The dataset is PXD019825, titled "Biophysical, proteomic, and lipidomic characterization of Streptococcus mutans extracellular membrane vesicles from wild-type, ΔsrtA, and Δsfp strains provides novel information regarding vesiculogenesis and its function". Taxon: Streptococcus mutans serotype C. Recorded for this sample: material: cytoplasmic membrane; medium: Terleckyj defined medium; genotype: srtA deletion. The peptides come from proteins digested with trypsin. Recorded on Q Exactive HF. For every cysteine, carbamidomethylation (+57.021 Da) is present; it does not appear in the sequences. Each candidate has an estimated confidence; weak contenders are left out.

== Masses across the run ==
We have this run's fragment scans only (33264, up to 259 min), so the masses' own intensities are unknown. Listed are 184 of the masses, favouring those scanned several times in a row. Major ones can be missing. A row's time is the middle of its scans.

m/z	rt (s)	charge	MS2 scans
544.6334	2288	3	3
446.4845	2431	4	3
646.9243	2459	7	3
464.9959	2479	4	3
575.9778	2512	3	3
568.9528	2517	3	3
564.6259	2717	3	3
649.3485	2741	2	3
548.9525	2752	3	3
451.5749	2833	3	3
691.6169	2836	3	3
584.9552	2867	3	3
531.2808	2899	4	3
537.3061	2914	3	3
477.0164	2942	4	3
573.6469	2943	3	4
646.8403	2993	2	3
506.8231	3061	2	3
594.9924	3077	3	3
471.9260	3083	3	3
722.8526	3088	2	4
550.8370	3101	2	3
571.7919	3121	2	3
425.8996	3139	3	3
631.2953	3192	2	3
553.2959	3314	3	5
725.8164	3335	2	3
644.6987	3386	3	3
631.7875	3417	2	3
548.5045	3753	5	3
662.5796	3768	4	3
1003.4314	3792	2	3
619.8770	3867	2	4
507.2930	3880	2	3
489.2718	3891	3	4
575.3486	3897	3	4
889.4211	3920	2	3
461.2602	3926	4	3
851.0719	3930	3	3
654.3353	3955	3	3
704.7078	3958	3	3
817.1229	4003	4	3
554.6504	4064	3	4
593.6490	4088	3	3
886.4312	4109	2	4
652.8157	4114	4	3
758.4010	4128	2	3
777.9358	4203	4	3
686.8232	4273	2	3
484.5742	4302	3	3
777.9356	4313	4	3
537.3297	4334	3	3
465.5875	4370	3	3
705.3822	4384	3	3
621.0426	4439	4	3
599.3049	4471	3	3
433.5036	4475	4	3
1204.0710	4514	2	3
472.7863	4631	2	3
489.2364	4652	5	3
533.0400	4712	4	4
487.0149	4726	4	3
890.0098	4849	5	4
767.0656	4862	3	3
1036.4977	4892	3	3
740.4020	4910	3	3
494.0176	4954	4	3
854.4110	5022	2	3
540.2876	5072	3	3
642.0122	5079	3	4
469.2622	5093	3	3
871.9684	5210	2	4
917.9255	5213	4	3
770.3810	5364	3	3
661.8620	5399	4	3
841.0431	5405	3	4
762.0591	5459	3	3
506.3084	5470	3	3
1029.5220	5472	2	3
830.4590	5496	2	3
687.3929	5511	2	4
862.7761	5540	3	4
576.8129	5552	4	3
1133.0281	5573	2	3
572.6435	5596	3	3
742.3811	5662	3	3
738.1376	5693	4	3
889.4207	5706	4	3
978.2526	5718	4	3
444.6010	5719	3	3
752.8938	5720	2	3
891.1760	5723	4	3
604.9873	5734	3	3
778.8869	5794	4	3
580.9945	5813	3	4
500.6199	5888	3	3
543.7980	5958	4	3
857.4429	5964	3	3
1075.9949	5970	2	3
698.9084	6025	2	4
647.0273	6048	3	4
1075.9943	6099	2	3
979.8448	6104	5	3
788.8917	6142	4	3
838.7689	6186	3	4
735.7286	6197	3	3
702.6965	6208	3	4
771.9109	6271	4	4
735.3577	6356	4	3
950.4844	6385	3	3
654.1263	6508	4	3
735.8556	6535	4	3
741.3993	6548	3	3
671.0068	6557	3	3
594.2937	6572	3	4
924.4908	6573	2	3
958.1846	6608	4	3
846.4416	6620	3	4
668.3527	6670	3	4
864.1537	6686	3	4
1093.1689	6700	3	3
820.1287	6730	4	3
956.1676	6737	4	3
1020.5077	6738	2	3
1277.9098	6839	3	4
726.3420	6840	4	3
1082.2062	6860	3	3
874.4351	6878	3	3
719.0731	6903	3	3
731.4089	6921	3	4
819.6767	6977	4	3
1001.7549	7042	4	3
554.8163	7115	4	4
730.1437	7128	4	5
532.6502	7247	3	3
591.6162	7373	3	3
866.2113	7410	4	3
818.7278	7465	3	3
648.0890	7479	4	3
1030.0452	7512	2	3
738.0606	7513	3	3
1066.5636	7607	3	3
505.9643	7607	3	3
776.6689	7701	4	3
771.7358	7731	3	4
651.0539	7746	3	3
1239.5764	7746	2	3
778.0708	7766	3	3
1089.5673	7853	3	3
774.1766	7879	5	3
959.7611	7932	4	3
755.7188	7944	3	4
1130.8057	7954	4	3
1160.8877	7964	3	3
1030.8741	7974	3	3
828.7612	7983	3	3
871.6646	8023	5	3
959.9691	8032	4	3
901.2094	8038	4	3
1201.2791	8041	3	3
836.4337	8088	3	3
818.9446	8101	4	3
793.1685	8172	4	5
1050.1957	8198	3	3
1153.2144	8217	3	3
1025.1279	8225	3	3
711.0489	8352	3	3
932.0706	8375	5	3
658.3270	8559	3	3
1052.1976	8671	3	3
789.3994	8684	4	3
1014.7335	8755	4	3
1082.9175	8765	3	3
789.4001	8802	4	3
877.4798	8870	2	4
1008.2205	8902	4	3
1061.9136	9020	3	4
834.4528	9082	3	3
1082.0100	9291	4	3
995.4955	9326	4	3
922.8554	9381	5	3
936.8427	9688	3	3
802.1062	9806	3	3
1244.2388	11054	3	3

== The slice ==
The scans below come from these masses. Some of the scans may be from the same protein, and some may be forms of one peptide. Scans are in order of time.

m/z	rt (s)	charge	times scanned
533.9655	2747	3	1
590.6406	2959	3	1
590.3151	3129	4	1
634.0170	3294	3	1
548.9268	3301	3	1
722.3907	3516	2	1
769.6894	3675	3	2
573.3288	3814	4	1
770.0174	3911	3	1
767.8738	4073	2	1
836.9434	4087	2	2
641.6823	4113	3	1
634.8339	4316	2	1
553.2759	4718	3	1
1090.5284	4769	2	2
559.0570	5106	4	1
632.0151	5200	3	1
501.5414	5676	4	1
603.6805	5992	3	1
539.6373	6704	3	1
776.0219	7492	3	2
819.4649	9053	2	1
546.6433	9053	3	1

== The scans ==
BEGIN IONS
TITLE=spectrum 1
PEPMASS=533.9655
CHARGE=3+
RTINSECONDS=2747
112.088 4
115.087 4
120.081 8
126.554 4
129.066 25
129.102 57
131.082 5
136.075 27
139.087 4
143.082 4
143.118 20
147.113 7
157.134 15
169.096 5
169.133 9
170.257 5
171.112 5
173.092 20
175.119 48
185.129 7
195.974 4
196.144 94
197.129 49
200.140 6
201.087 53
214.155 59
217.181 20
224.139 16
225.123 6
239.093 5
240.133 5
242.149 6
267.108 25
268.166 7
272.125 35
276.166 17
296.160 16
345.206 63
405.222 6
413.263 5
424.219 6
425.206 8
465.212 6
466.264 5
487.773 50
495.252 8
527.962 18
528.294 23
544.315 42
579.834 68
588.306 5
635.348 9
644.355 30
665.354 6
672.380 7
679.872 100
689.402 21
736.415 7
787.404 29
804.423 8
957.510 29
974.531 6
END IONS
Matched peaks: 175.119 (y1); 689.402 (y6); 345.206 (y6 2+); 804.423 (y7); 974.531 (y9); 487.773 (y9 2+); 544.315 (y10 2+); 579.834 (y11 2+); 644.355 (y12 2+); 679.872 (y13 2+); 736.415 (y14 2+); 242.149 (b2); 413.263 (y3-NH3); 672.380 (y6-NH3); 787.404 (y7-NH3); 957.510 (y9-NH3); 635.348 (y12-H2O 2+); 224.139 (b2-H2O); 225.123 (b2-NH3); 296.160 (b3-NH3); 424.219 (b4-H2O); 425.206 (b4-NH3); 495.252 (b5-H2O); 665.354 (b7-H2O); 214.155 (a2); 527.962 (precursor-H2O 3+); 528.294 (precursor-NH3 3+); 143.118 (internal-IG-CO); 157.134 (internal-IA-CO); 171.112 (internal-IG); 173.092 (internal-AT); 185.129 (internal-IA); 201.087 (internal-AE); 272.125 (internal-AEA); 112.088 (Imm-R-NH3)
Best candidate: QIAEAIGIDSATVRR
Assignment confidence: firm

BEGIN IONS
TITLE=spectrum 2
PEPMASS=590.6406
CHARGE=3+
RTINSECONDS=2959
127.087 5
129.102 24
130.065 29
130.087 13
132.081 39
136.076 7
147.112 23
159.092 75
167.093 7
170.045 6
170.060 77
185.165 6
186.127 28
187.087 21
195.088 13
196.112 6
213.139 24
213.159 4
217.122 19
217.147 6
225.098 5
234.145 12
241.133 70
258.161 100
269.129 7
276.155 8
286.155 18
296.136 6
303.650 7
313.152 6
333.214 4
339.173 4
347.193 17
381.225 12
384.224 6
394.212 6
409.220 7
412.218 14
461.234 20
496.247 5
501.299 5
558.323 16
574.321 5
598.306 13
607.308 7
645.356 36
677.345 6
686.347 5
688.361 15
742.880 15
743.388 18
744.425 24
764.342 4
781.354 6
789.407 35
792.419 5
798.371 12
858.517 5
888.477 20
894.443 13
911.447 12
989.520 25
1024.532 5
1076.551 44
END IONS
Matched peaks: 147.112 (y1); 276.155 (y2); 347.193 (y3); 461.234 (y4); 574.321 (y5); 688.361 (y6); 789.407 (y7); 888.477 (y8); 989.520 (y9); 1076.551 (y10); 607.308 (y11 2+); 686.347 (y13 2+); 742.880 (y14 2+); 792.419 (y15 2+); 286.155 (b2); 129.102 (y1-H2O); 130.087 (y1-NH3); 598.306 (y11-H2O 2+); 677.345 (y13-H2O 2+); 381.225 (b3-H2O); 258.161 (a2); 167.093 (internal-GH-CO); 185.165 (internal-VL-CO); 195.088 (internal-GH); 213.159 (internal-VL); 225.098 (internal-HS); 296.136 (internal-TGH); 409.220 (internal-LTGH); 159.092 (Imm-W); 743.388 (y14 2+ isotope)
Best candidate: WVLTGHSTVTNLNAEK
Assignment confidence: good
Probably mixed in: LANGQQGEIIVSGPAVSK (3+, m/z 589.99): 234.145 (y2); 333.214 (y3); 501.299 (y5); 558.323 (y6); 645.356 (y7); 744.425 (y8); 798.371 (b8); 1024.532 (b10)

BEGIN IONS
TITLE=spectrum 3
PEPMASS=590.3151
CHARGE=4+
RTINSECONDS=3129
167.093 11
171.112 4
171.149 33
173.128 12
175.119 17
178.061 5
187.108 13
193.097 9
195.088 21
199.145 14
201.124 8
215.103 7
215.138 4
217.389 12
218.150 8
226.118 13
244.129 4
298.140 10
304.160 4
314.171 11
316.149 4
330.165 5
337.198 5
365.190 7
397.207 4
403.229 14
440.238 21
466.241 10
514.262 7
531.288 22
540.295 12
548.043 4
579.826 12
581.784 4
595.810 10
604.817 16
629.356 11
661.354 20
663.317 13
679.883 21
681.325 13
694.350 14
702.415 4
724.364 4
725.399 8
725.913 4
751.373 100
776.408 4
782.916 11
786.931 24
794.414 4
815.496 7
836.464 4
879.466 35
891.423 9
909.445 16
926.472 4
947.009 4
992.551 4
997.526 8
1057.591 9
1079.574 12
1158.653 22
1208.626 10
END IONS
Matched peaks: 175.119 (y1); 304.160 (y2); 403.229 (y3); 531.288 (y4); 694.350 (y5); 751.373 (y6); 879.466 (y7); 440.238 (y7 2+); 992.551 (y8); 1079.574 (y9); 540.295 (y9 2+); 1208.626 (y10); 604.817 (y10 2+); 661.354 (y11 2+); 725.399 (y12 2+); 782.916 (y13 2+); 947.009 (y17 2+); 997.526 (y18 2+); 171.112 (b2); 365.190 (b4); 466.241 (b5); 681.325 (b8); 794.414 (b9); 909.445 (b10); 514.262 (y4-NH3); 595.810 (y10-H2O 2+); 663.317 (b8-H2O); 776.408 (b9-H2O); 891.423 (b10-H2O); 337.198 (a4); 167.093 (internal-GH-CO); 173.128 (internal-SI-CO); 195.088 (internal-GH); 201.124 (internal-SI); 215.138 (internal-TL); 244.129 (internal-DK); 330.165 (internal-TLD)
Best candidate: GLGHTGGTLDKLESIKGYQVER
Assignment confidence: firm
Probably mixed in: VVDVTVTNQLKQEVAK (3+, m/z 591.00): 199.145 (b2); 218.150 (y2); 314.171 (b3); 702.415 (y6); 815.496 (y7); 1057.591 (y9); 1158.653 (y10)

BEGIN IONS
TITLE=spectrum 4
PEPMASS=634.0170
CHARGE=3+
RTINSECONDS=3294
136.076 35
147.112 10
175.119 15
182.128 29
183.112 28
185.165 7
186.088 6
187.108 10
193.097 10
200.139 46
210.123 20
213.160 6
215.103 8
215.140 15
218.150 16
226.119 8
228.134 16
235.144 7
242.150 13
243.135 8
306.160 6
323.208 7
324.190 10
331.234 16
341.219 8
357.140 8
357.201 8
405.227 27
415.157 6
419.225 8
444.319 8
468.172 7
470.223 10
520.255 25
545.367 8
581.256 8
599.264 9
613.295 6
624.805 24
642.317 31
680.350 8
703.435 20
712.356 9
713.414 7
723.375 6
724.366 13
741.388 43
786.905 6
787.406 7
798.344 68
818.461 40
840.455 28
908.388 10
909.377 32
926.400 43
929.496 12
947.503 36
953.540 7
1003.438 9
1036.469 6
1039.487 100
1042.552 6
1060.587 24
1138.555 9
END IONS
Matched peaks: 147.112 (y1); 218.150 (y2); 331.234 (y3); 444.319 (y4); 545.367 (y5); 703.435 (y7); 818.461 (y8); 947.503 (y9); 1060.587 (y10); 642.317 (b6); 741.388 (b7); 840.455 (b8); 953.540 (b9); 200.139 (y2-H2O); 929.496 (y9-H2O); 723.375 (b7-H2O); 724.366 (b7-NH3); 415.157 (internal-NGQD)
Best candidate: VKNGQDVVLEDGTTIIAK
Assignment confidence: firm
Probably mixed in: QVLQYDDVMR (2+, m/z 633.81): 175.119 (y1); 228.134 (b2); 306.160 (y2); 341.219 (b3); 405.227 (y3); 520.255 (y4); 798.344 (y6); 926.400 (y7); 1039.487 (y8); 1138.555 (y9)

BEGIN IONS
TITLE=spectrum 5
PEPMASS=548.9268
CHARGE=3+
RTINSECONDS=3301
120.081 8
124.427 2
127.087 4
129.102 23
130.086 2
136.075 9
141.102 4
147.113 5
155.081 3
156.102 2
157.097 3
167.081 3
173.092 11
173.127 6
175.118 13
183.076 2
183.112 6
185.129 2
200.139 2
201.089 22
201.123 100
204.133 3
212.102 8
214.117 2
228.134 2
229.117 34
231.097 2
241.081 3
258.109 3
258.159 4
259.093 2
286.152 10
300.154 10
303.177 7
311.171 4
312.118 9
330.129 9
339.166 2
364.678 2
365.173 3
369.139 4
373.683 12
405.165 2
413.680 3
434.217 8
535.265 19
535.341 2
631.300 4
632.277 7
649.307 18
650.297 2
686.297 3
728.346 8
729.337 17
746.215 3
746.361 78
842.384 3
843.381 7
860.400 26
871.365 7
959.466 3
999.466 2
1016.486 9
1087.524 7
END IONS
Matched peaks: 175.118 (y1); 303.177 (y2); 434.217 (y3); 535.265 (y4); 649.307 (y5); 746.361 (y6); 373.683 (y6 2+); 860.400 (y7); 959.466 (y8); 1016.486 (y9); 1087.524 (y10); 229.117 (b2); 300.154 (b3); 686.297 (b7); 286.152 (y2-NH3); 631.300 (y5-H2O); 632.277 (y5-NH3); 728.346 (y6-H2O); 729.337 (y6-NH3); 364.678 (y6-H2O 2+); 365.173 (y6-NH3 2+); 842.384 (y7-H2O); 843.381 (y7-NH3); 999.466 (y9-NH3); 201.123 (a2); 129.102 (internal-GV-CO); 157.097 (internal-GV); 185.129 (internal-LA); 212.102 (internal-NP); 214.117 (internal-VN); 228.134 (internal-AGV); 231.097 (internal-EE-CO); 241.081 (internal-EE-H2O); 258.109 (internal-EAG); 259.093 (internal-EE); 311.171 (internal-VNP); 312.118 (internal-AEE-H2O); 330.129 (internal-AEE)
Best candidate: DLAEEAGVNPNTMQR
Assignment confidence: firm

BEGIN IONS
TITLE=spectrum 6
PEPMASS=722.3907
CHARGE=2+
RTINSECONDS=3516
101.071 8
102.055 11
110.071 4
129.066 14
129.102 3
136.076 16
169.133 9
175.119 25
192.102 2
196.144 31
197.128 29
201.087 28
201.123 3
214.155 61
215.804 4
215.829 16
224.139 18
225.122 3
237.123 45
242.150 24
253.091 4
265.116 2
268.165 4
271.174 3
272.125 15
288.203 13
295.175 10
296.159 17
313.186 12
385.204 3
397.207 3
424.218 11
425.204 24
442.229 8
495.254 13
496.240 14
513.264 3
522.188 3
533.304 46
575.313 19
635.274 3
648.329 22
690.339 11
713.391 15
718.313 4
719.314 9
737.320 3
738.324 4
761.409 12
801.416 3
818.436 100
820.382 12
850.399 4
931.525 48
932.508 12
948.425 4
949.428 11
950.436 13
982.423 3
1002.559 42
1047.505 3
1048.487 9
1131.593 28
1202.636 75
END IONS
Relative to scan 1, this peptide measures about 156.11 Da lighter. The peaks in common include scan 1's b2 and y1. Moved by the same mass: scan 1's y6 to 533.304 (y5 here), y7 to 648.329 (y6 here), y9 to 818.436 (y8 here).
Matched peaks: 175.119 (y1); 533.304 (y5); 648.329 (y6); 761.409 (y7); 818.436 (y8); 931.525 (y9); 1002.559 (y10); 1131.593 (y11); 1202.636 (y12); 242.150 (b2); 313.186 (b3); 442.229 (b4); 513.264 (b5); 801.416 (y8-NH3); 224.139 (b2-H2O); 225.122 (b2-NH3); 295.175 (b3-H2O); 296.159 (b3-NH3); 424.218 (b4-H2O); 425.204 (b4-NH3); 495.254 (b5-H2O); 496.240 (b5-NH3); 101.071 (a1); 214.155 (a2); 713.391 (precursor-H2O 2+); 201.087 (internal-AE); 201.123 (internal-TV); 272.125 (internal-AEA); 102.055 (Imm-E)
Best candidate: QIAEAIGIDSATVR
Assignment confidence: firm

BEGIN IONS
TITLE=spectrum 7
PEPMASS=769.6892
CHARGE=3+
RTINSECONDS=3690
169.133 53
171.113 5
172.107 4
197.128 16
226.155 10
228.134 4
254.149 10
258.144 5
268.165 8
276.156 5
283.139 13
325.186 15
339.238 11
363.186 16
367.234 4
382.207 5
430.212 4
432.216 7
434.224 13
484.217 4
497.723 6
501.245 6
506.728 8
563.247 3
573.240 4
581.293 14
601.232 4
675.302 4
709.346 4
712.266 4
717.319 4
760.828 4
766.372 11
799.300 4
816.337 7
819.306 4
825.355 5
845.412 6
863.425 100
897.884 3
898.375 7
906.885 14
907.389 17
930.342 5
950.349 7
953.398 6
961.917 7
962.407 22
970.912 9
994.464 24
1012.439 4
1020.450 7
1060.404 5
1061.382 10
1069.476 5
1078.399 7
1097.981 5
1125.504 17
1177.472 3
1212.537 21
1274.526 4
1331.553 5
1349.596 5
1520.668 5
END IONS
Matched peaks: 276.156 (y2); 363.186 (y3); 434.224 (y4); 581.293 (y5); 709.346 (y6); 766.372 (y7); 863.425 (y8); 432.216 (y8 2+); 994.464 (y9); 1125.504 (y10); 1212.537 (y11); 1349.596 (y12); 675.302 (y12 2+); 1520.668 (y14); 760.828 (y14 2+); 825.355 (y15 2+); 906.885 (y16 2+); 970.912 (y17 2+); 1020.450 (y18 2+); 171.113 (b2); 268.165 (b3); 367.234 (b4); 258.144 (y2-H2O); 845.412 (y8-H2O); 897.884 (y16-H2O 2+); 898.375 (y16-NH3 2+); 961.917 (y17-H2O 2+); 962.407 (y17-NH3 2+); 339.238 (a4); 169.133 (internal-PV-CO); 197.128 (internal-PV); 228.134 (internal-VQ); 254.149 (internal-GPV); 283.139 (internal-PGQ); 325.186 (internal-PVQ); 382.207 (internal-GPVQ); 501.245 (internal-PGQFA); 907.389 (y16 2+ isotope)
Best candidate: LGPVQYEGNHSMMPGQFASEK
Assignment confidence: firm

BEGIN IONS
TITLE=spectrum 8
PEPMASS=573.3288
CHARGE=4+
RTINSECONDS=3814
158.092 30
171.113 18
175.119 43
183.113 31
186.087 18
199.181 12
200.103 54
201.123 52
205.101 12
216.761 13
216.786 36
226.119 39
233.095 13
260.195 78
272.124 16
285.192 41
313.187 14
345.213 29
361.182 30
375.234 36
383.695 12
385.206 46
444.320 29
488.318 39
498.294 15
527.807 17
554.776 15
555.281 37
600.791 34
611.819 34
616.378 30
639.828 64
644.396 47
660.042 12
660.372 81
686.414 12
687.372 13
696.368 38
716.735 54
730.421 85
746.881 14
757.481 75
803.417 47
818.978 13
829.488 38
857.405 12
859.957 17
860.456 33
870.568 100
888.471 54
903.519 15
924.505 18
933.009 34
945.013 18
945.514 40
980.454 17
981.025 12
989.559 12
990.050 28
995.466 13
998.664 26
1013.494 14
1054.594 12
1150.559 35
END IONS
Matched peaks: 260.195 (y2); 444.320 (y4); 644.396 (y6); 757.481 (y7); 870.568 (y8); 998.664 (y9); 933.009 (y16 2+); 989.559 (y17 2+); 660.042 (y17 3+); 716.735 (y19 3+); 200.103 (b3); 313.187 (b4); 924.505 (y16-NH3 2+); 285.192 (a4); 272.124 (internal-AEA); 385.206 (internal-IAEA)
Best candidate: AAGIINDNRETHKLIAEALLK
Assignment confidence: firm

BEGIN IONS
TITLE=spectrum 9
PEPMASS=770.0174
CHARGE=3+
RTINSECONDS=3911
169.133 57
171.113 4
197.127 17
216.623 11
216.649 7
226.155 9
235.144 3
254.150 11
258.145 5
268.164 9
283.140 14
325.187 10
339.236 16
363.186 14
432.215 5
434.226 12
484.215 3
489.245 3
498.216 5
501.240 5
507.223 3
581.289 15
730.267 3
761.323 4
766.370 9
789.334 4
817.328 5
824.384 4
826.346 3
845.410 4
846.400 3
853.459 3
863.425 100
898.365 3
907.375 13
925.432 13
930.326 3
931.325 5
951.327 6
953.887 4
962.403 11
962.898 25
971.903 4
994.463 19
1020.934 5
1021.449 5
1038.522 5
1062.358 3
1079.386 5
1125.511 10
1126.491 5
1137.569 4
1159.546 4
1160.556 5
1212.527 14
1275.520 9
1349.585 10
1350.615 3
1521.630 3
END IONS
Relative to scan 7, this peptide measures about 0.98 Da heavier. Recurring here: that scan's y5, y7, y8, y8 2+, y9, y10, y11 and y12. Shifted by that mass, divided by the ion's charge: scan 7's y14 to 1521.630, y14 2+ to 761.323, y16 2+ to 907.375, y18 2+ to 1020.934.
Matched peaks: 363.186 (y3); 434.226 (y4); 581.289 (y5); 766.370 (y7); 863.425 (y8); 432.215 (y8 2+); 994.463 (y9); 1125.511 (y10); 1212.527 (y11); 1349.585 (y12); 1521.630 (y14); 761.323 (y14 2+); 907.375 (y16 2+); 1020.934 (y18 2+); 171.113 (b2); 268.164 (b3); 258.145 (y2-H2O); 845.410 (y8-H2O); 846.400 (y8-NH3); 817.328 (y15-NH3 2+); 898.365 (y16-H2O 2+); 962.403 (y17-H2O 2+); 962.898 (y17-NH3 2+); 169.133 (internal-PV-CO); 197.127 (internal-PV); 254.150 (internal-GPV); 283.140 (internal-PGQ); 325.187 (internal-PVQ); 501.240 (internal-PGQFA)
Best candidate: LGPVQYEGN(+0.98)HSMMPGQFASEK
Assignment confidence: firm

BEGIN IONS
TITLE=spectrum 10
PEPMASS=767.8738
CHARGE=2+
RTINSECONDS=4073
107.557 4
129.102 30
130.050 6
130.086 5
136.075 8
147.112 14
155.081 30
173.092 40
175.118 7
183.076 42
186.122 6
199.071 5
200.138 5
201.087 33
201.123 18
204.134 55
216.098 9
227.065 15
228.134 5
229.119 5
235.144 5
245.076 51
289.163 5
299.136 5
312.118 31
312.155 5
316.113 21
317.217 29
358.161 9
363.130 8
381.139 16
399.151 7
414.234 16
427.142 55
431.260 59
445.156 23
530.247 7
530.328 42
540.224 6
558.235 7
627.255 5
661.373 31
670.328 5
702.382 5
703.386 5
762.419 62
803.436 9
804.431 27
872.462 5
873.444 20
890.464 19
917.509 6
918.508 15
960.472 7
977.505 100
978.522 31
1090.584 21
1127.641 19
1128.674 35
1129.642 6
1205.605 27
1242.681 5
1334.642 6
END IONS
Matched peaks: 147.112 (y1); 204.134 (y2); 317.217 (y3); 431.260 (y4); 530.328 (y5); 661.373 (y6); 762.419 (y7); 890.464 (y8); 977.505 (y9); 1090.584 (y10); 1205.605 (y11); 1334.642 (y12); 201.087 (b2); 445.156 (b4); 558.235 (b5); 129.102 (y1-H2O); 130.086 (y1-NH3); 186.122 (y2-H2O); 414.234 (y4-NH3); 872.462 (y8-H2O); 873.444 (y8-NH3); 960.472 (y9-NH3); 183.076 (b2-H2O); 312.118 (b3-H2O); 427.142 (b4-H2O); 540.224 (b5-H2O); 627.255 (b6-H2O); 173.092 (a2); 530.247 (a5); 200.138 (internal-NL-CO); 201.123 (internal-LS); 216.098 (internal-SQ); 227.065 (internal-ED-H2O); 228.134 (internal-NL); 229.119 (internal-DL); 245.076 (internal-ED); 316.113 (internal-AED); 358.161 (internal-EDL)
Best candidate: EAEDLSQTMVNLGK
Assignment confidence: firm

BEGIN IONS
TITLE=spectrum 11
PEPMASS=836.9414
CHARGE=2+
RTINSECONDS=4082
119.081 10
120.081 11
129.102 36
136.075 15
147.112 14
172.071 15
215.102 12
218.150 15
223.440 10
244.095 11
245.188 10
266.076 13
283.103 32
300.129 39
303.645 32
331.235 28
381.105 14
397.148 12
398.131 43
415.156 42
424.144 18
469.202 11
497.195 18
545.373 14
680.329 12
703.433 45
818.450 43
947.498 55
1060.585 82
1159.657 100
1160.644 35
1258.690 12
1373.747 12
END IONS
Compared with scan 4, this peptide measures about 227.16 Da lighter. Shared peaks include that scan's y1, y2, y3, y7, y8, y9 and y10. Moved by the same mass: that scan's b6 to 415.156 (b4 here).
Matched peaks: 147.112 (y1); 218.150 (y2); 331.235 (y3); 703.433 (y7); 818.450 (y8); 947.498 (y9); 1060.585 (y10); 1159.657 (y11); 1373.747 (y13); 172.071 (b2); 300.129 (b3); 415.156 (b4); 129.102 (y1-H2O); 283.103 (b3-NH3); 397.148 (b4-H2O); 398.131 (b4-NH3); 497.195 (b5-NH3); 215.102 (internal-DV)
Best candidate: NGQDVVLEDGTTIIAK
Assignment confidence: firm

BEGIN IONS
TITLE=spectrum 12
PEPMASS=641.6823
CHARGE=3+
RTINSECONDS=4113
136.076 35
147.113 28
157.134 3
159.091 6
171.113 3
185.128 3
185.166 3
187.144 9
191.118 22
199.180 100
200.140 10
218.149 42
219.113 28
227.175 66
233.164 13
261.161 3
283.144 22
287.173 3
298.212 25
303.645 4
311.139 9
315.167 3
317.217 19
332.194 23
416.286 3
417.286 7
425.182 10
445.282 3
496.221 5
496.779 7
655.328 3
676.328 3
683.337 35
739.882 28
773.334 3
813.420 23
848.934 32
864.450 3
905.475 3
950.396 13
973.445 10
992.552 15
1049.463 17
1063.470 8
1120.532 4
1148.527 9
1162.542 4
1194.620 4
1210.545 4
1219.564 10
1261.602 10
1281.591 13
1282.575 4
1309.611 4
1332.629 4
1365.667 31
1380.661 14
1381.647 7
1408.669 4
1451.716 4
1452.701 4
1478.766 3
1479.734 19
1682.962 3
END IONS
Matched peaks: 147.113 (y1); 218.149 (y2); 317.217 (y3); 416.286 (y4); 992.552 (y8); 496.779 (y8 2+); 1194.620 (y10); 1365.667 (y12); 683.337 (y12 2+); 1478.766 (y13); 739.882 (y13 2+); 813.420 (y14 2+); 848.934 (y15 2+); 905.475 (y16 2+); 227.175 (b2); 298.212 (b3); 445.282 (b4); 200.140 (y2-H2O); 199.180 (a2); 417.286 (a4); 157.134 (internal-LA-CO); 171.113 (internal-IG); 185.128 (internal-LA); 191.118 (internal-AF-CO); 219.113 (internal-AF); 233.164 (internal-FI-CO); 261.161 (internal-FI); 332.194 (internal-LAF); 136.076 (Imm-Y)
Best candidate: LLAFIGNSDYRQEVVAK
Assignment confidence: firm

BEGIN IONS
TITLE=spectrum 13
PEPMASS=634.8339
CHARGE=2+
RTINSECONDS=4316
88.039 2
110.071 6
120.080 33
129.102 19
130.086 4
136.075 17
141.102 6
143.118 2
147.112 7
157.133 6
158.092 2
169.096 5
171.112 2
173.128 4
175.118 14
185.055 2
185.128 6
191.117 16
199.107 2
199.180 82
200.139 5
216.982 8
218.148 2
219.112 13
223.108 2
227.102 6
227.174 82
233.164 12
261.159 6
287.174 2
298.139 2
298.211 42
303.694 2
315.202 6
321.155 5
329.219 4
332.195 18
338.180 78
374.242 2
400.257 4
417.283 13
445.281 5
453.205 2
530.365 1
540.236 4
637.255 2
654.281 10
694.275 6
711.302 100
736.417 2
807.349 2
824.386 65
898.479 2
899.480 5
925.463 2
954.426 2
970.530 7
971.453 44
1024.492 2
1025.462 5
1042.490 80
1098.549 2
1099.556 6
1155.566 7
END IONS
Compared with scan 12, the neutral mass is about 654.37 Da lighter. The peaks in common include that scan's b2, b3 and b4. Shifted by that mass: scan 12's y8 to 338.180 (y2 here), y10 to 540.236 (y4 here), y12 to 711.302 (y6 here), y13 to 824.386 (y7 here).
Matched peaks: 175.118 (y1); 338.180 (y2); 453.205 (y3); 540.236 (y4); 654.281 (y5); 711.302 (y6); 824.386 (y7); 971.453 (y8); 1042.490 (y9); 1155.566 (y10); 227.174 (b2); 298.211 (b3); 445.281 (b4); 158.092 (y1-NH3); 321.155 (y2-NH3); 637.255 (y5-NH3); 694.275 (y6-NH3); 954.426 (y8-NH3); 1025.462 (y9-NH3); 199.180 (a2); 417.283 (a4); 143.118 (internal-IG-CO); 157.133 (internal-LA-CO); 171.112 (internal-IG); 185.128 (internal-LA); 191.117 (internal-AF-CO); 219.112 (internal-AF); 233.164 (internal-FI-CO); 261.159 (internal-FI); 332.195 (internal-LAF); 88.039 (Imm-D); 120.080 (Imm-F); 136.075 (Imm-Y)
Best candidate: LLAFIGNSDYR
Assignment confidence: firm

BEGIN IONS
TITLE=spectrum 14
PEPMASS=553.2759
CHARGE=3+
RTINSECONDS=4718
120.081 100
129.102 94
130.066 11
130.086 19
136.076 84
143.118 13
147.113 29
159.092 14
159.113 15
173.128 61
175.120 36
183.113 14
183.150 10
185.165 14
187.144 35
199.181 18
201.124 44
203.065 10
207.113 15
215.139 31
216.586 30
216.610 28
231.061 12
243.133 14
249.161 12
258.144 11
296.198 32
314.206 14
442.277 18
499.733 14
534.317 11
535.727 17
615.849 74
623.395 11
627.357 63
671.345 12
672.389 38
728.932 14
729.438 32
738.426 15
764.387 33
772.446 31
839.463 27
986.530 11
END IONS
Matched peaks: 175.120 (y1); 623.395 (y5); 738.426 (y6); 839.463 (y7); 986.530 (y8); 231.061 (b2); 203.065 (a2); 120.081 (Imm-F)
Best candidate: DDAQEIFTDVHIVR
Assignment confidence: good

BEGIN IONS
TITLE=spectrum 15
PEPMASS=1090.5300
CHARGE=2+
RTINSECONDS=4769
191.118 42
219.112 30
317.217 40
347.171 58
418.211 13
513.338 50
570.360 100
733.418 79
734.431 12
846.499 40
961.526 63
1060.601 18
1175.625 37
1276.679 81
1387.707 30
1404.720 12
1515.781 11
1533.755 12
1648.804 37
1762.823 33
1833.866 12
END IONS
Matched peaks: 317.217 (y3); 513.338 (y5); 570.360 (y6); 733.418 (y7); 846.499 (y8); 961.526 (y9); 1060.601 (y10); 1175.625 (y11); 1276.679 (y12); 1404.720 (y13); 1533.755 (y14); 1648.804 (y15); 1762.823 (y16); 1833.866 (y17); 219.112 (b2); 347.171 (b3); 418.211 (b4); 1387.707 (y13-NH3); 1515.781 (y14-H2O); 191.118 (a2)
Best candidate: AFQANDEQTDVDIYGPVGIK
Assignment confidence: firm

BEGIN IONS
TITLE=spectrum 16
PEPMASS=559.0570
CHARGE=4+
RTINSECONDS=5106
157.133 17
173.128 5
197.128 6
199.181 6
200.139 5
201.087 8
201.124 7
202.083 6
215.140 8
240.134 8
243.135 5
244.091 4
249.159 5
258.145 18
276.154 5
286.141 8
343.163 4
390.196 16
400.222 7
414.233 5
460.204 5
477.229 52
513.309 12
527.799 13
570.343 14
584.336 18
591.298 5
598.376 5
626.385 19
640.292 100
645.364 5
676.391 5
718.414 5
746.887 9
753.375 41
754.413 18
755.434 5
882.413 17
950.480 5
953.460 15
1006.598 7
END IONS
Matched peaks: 276.154 (y2); 390.196 (y3); 477.229 (y4); 640.292 (y5); 753.375 (y6); 882.413 (y7); 953.460 (y8); 400.222 (b4); 513.309 (b5); 626.385 (b6); 527.799 (b10 2+); 584.336 (b11 2+); 676.391 (b13 2+); 258.145 (y2-H2O); 460.204 (y4-NH3); 201.087 (internal-AE); 202.083 (internal-SN); 215.140 (internal-EI-CO); 243.135 (internal-EI); 244.091 (internal-NE); 286.141 (internal-GDL); 414.233 (internal-KGDL)
Best candidate: KVGDLIQKGDLLAEIYSNEK
Assignment confidence: firm

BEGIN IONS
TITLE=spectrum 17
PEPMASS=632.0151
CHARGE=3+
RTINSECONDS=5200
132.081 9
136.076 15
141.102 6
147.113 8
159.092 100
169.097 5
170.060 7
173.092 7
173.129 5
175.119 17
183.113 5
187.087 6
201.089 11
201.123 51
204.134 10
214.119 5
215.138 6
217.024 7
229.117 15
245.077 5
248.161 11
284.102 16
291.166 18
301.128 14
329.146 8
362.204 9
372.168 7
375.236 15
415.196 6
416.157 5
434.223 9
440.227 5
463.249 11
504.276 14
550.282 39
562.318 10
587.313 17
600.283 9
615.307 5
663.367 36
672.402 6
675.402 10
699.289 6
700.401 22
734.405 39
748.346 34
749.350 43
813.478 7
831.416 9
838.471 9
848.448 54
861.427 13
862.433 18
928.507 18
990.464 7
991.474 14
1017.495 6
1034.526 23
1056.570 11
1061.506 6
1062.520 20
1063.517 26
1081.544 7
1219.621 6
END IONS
Matched peaks: 147.113 (y1); 248.161 (y2); 434.223 (y4); 562.318 (y5); 675.402 (y6); 838.471 (y7); 1081.544 (y9); 587.313 (b5); 700.401 (b6); 813.478 (b7); 928.507 (b8); 1056.570 (b9); 1219.621 (b10); 672.402 (a6); 136.076 (Imm-Y)
Best candidate: DRLTTILDQYIKGETK
Assignment confidence: firm
Probably mixed in: VNDWNSIAEIDEESIR (3+, m/z 630.63): 175.119 (y1); 214.119 (b2); 329.146 (b3); 375.236 (y3); 504.276 (y4); 748.346 (y6); 861.427 (y7); 1061.506 (y9)

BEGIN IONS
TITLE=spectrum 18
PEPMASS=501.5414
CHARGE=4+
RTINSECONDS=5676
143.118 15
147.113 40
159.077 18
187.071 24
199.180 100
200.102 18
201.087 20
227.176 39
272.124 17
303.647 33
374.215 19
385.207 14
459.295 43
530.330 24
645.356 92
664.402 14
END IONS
Matched peaks: 147.113 (y1); 459.295 (y4); 530.330 (y5); 645.356 (y6); 227.176 (b2); 199.180 (a2); 159.077 (internal-DA-CO); 187.071 (internal-DA); 200.102 (internal-AQ); 201.087 (internal-AE); 272.124 (internal-AEA); 385.207 (internal-IAEA)
Best candidate: LIAEALLKYETLDAAQIK
Assignment confidence: good

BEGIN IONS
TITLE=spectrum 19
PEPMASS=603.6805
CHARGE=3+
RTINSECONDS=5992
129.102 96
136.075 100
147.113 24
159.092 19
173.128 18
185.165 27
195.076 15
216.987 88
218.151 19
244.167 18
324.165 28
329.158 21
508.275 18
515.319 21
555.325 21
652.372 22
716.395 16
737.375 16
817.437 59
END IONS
Matched peaks: 147.113 (y1); 218.151 (y2); 515.319 (y5); 716.395 (y7); 817.437 (y8); 329.158 (b3); 555.325 (b5); 652.372 (b6); 129.102 (y1-H2O); 159.092 (Imm-W)
Best candidate: WAAILPLAGVTSNPSIAK
Assignment confidence: good

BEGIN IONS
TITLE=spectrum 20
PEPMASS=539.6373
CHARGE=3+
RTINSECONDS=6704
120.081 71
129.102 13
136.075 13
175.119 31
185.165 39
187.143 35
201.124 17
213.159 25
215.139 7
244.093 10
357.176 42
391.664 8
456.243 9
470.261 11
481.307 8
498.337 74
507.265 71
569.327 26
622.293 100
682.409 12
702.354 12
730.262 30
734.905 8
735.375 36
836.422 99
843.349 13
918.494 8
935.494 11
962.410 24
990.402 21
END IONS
Matched peaks: 175.119 (y1); 507.265 (y4); 622.293 (y5); 735.375 (y6); 836.422 (y7); 935.494 (y8); 213.159 (b2); 569.327 (b5); 682.409 (b6); 185.165 (a2); 187.143 (internal-TI-CO); 201.124 (internal-VT); 215.139 (internal-TI); 244.093 (internal-DQ); 357.176 (internal-LDQ); 456.243 (internal-DQLV); 470.261 (internal-LLDQ); 120.081 (Imm-F)
Best candidate: VLLDQLVTIDFNAR
Assignment confidence: firm

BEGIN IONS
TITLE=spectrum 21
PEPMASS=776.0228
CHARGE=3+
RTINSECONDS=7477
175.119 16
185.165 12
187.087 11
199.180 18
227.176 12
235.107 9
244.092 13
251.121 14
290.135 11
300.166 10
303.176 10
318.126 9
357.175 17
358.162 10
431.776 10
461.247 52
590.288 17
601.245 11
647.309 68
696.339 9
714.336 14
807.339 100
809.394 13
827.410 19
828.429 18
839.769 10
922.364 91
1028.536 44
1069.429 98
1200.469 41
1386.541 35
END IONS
Matched peaks: 175.119 (y1); 303.176 (y2); 461.247 (y4); 590.288 (y5); 647.309 (y6); 807.339 (y7); 922.364 (y8); 1069.429 (y9); 1200.469 (y10); 1386.541 (y11); 227.176 (b2); 827.410 (b7); 809.394 (b7-H2O); 199.180 (a2); 244.092 (internal-NE); 318.126 (internal-WM); 357.175 (internal-ELN); 358.162 (internal-LDE)
Best candidate: LLDELNEIWMFDCGEGTQR
Assignment confidence: firm

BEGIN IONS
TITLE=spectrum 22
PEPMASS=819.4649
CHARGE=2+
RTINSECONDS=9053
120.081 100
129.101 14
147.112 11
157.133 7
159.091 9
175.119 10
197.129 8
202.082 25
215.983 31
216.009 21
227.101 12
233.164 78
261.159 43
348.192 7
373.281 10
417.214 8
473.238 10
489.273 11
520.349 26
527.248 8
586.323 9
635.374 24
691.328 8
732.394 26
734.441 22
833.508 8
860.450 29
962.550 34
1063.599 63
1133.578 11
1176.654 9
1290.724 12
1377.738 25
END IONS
Matched peaks: 147.112 (y1); 373.281 (y3); 520.349 (y4); 635.374 (y5); 734.441 (y6); 833.508 (y7); 962.550 (y8); 1063.599 (y9); 1290.724 (y11); 1377.738 (y12); 261.159 (b2); 348.192 (b3); 129.101 (y1-H2O); 233.164 (a2); 202.082 (internal-SN); 120.081 (Imm-F)
Best candidate: LFSNLTEVVDFLLK
Assignment confidence: firm

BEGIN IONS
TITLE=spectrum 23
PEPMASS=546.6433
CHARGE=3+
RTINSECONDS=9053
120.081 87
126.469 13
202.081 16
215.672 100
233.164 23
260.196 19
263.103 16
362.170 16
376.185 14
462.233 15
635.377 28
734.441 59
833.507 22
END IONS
Same neutral mass as scan 22, at another charge and at about the same time. The peaks in common include that scan's y5, y6 and y7.
Matched peaks: 260.196 (y2); 635.377 (y5); 734.441 (y6); 833.507 (y7); 462.233 (b4); 233.164 (a2); 202.081 (internal-SN); 263.103 (internal-DF); 362.170 (internal-VDF); 376.185 (internal-DFL); 120.081 (Imm-F)
Best candidate: LFSNLTEVVDFLLK
Assignment confidence: good

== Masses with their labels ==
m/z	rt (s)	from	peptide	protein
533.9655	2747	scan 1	QIAEAIGIDSATVRR	rex
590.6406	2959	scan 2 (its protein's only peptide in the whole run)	WVLTGHSTVTNLNAEK	Adhesin (A0AAX1K4J4) (rests on one peptide)
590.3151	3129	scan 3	GLGHTGGTLDKLESIKGYQVER	pdp
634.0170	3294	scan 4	VKNGQDVVLEDGTTIIAK	rnz
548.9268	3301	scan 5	DLAEEAGVNPNTMQR	GntR family transcriptional regulator (A0AAX1K3N4)
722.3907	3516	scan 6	QIAEAIGIDSATVR	rex
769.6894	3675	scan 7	LGPVQYEGNHSMMPGQFASEK	ftsH
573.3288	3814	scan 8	AAGIINDNRETHKLIAEALLK	ftsH
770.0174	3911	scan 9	LGPVQYEGN(+0.98)HSMMPGQFASEK	ftsH
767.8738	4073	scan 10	EAEDLSQTMVNLGK	pdp
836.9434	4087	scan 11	NGQDVVLEDGTTIIAK	rnz
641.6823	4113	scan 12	LLAFIGNSDYRQEVVAK	rgpG
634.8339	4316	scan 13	LLAFIGNSDYR	rgpG
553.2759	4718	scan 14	DDAQEIFTDVHIVR	rnz
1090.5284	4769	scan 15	AFQANDEQTDVDIYGPVGIK	rnz
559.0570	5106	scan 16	KVGDLIQKGDLLAEIYSNEK	pdp
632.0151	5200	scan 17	DRLTTILDQYIKGETK	GntR family transcriptional regulator (A0AAX1K3N4)
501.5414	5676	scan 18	LIAEALLKYETLDAAQIK	ftsH
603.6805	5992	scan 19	WAAILPLAGVTSNPSIAK	Fructose-6-phosphate aldolase (A0AAX1JZT7)
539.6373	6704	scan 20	VLLDQLVTIDFNAR	Type II toxin-antitoxin system PemK/MazF family toxin (A0AAX1K277)
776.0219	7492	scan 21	LLDELNEIWMFDCGEGTQR	rnz
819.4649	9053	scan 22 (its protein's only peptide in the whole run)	LFSNLTEVVDFLLK	Phosphatase (Q8DSM9) (rests on one peptide)
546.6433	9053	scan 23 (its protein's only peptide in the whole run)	LFSNLTEVVDFLLK	Phosphatase (Q8DSM9) (rests on one peptide)

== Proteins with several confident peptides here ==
- Scans 1 and 6: 2 peptides of Redox-sensing transcriptional repressor Rex (rex, Q8DU91). These scans cover residues 37-51 of its 213 residues.
- Scans 3, 10 and 16: 3 peptides of Pyrimidine-nucleoside phosphorylase (pdp, Q8DU33). These scans cover residues 113-134, 213-226 and 376-395 of its 425 residues.
- Scans 4, 11, 14, 15 and 21: 5 peptides of Ribonuclease Z (rnz, Q8DT90). These scans cover residues 26-44, 80-99, 182-199 and 289-302 of its 309 residues.
- Scans 5 and 17: 2 peptides of GntR family transcriptional regulator (IGS65_002340, A0AAX1K3N4). These scans cover residues 39-53 and 108-123 of its 123 residues.
- Scans 7, 8, 9 and 18: 3 peptides of ATP-dependent zinc metalloprotease FtsH (ftsH, Q8DWM7). These scans cover residues 545-565 and 590-620 of its 656 residues.
- Scans 12 and 13: 2 peptides of RgpG (rgpG, Q9XDW8). These scans cover residues 365-381 of its 388 residues.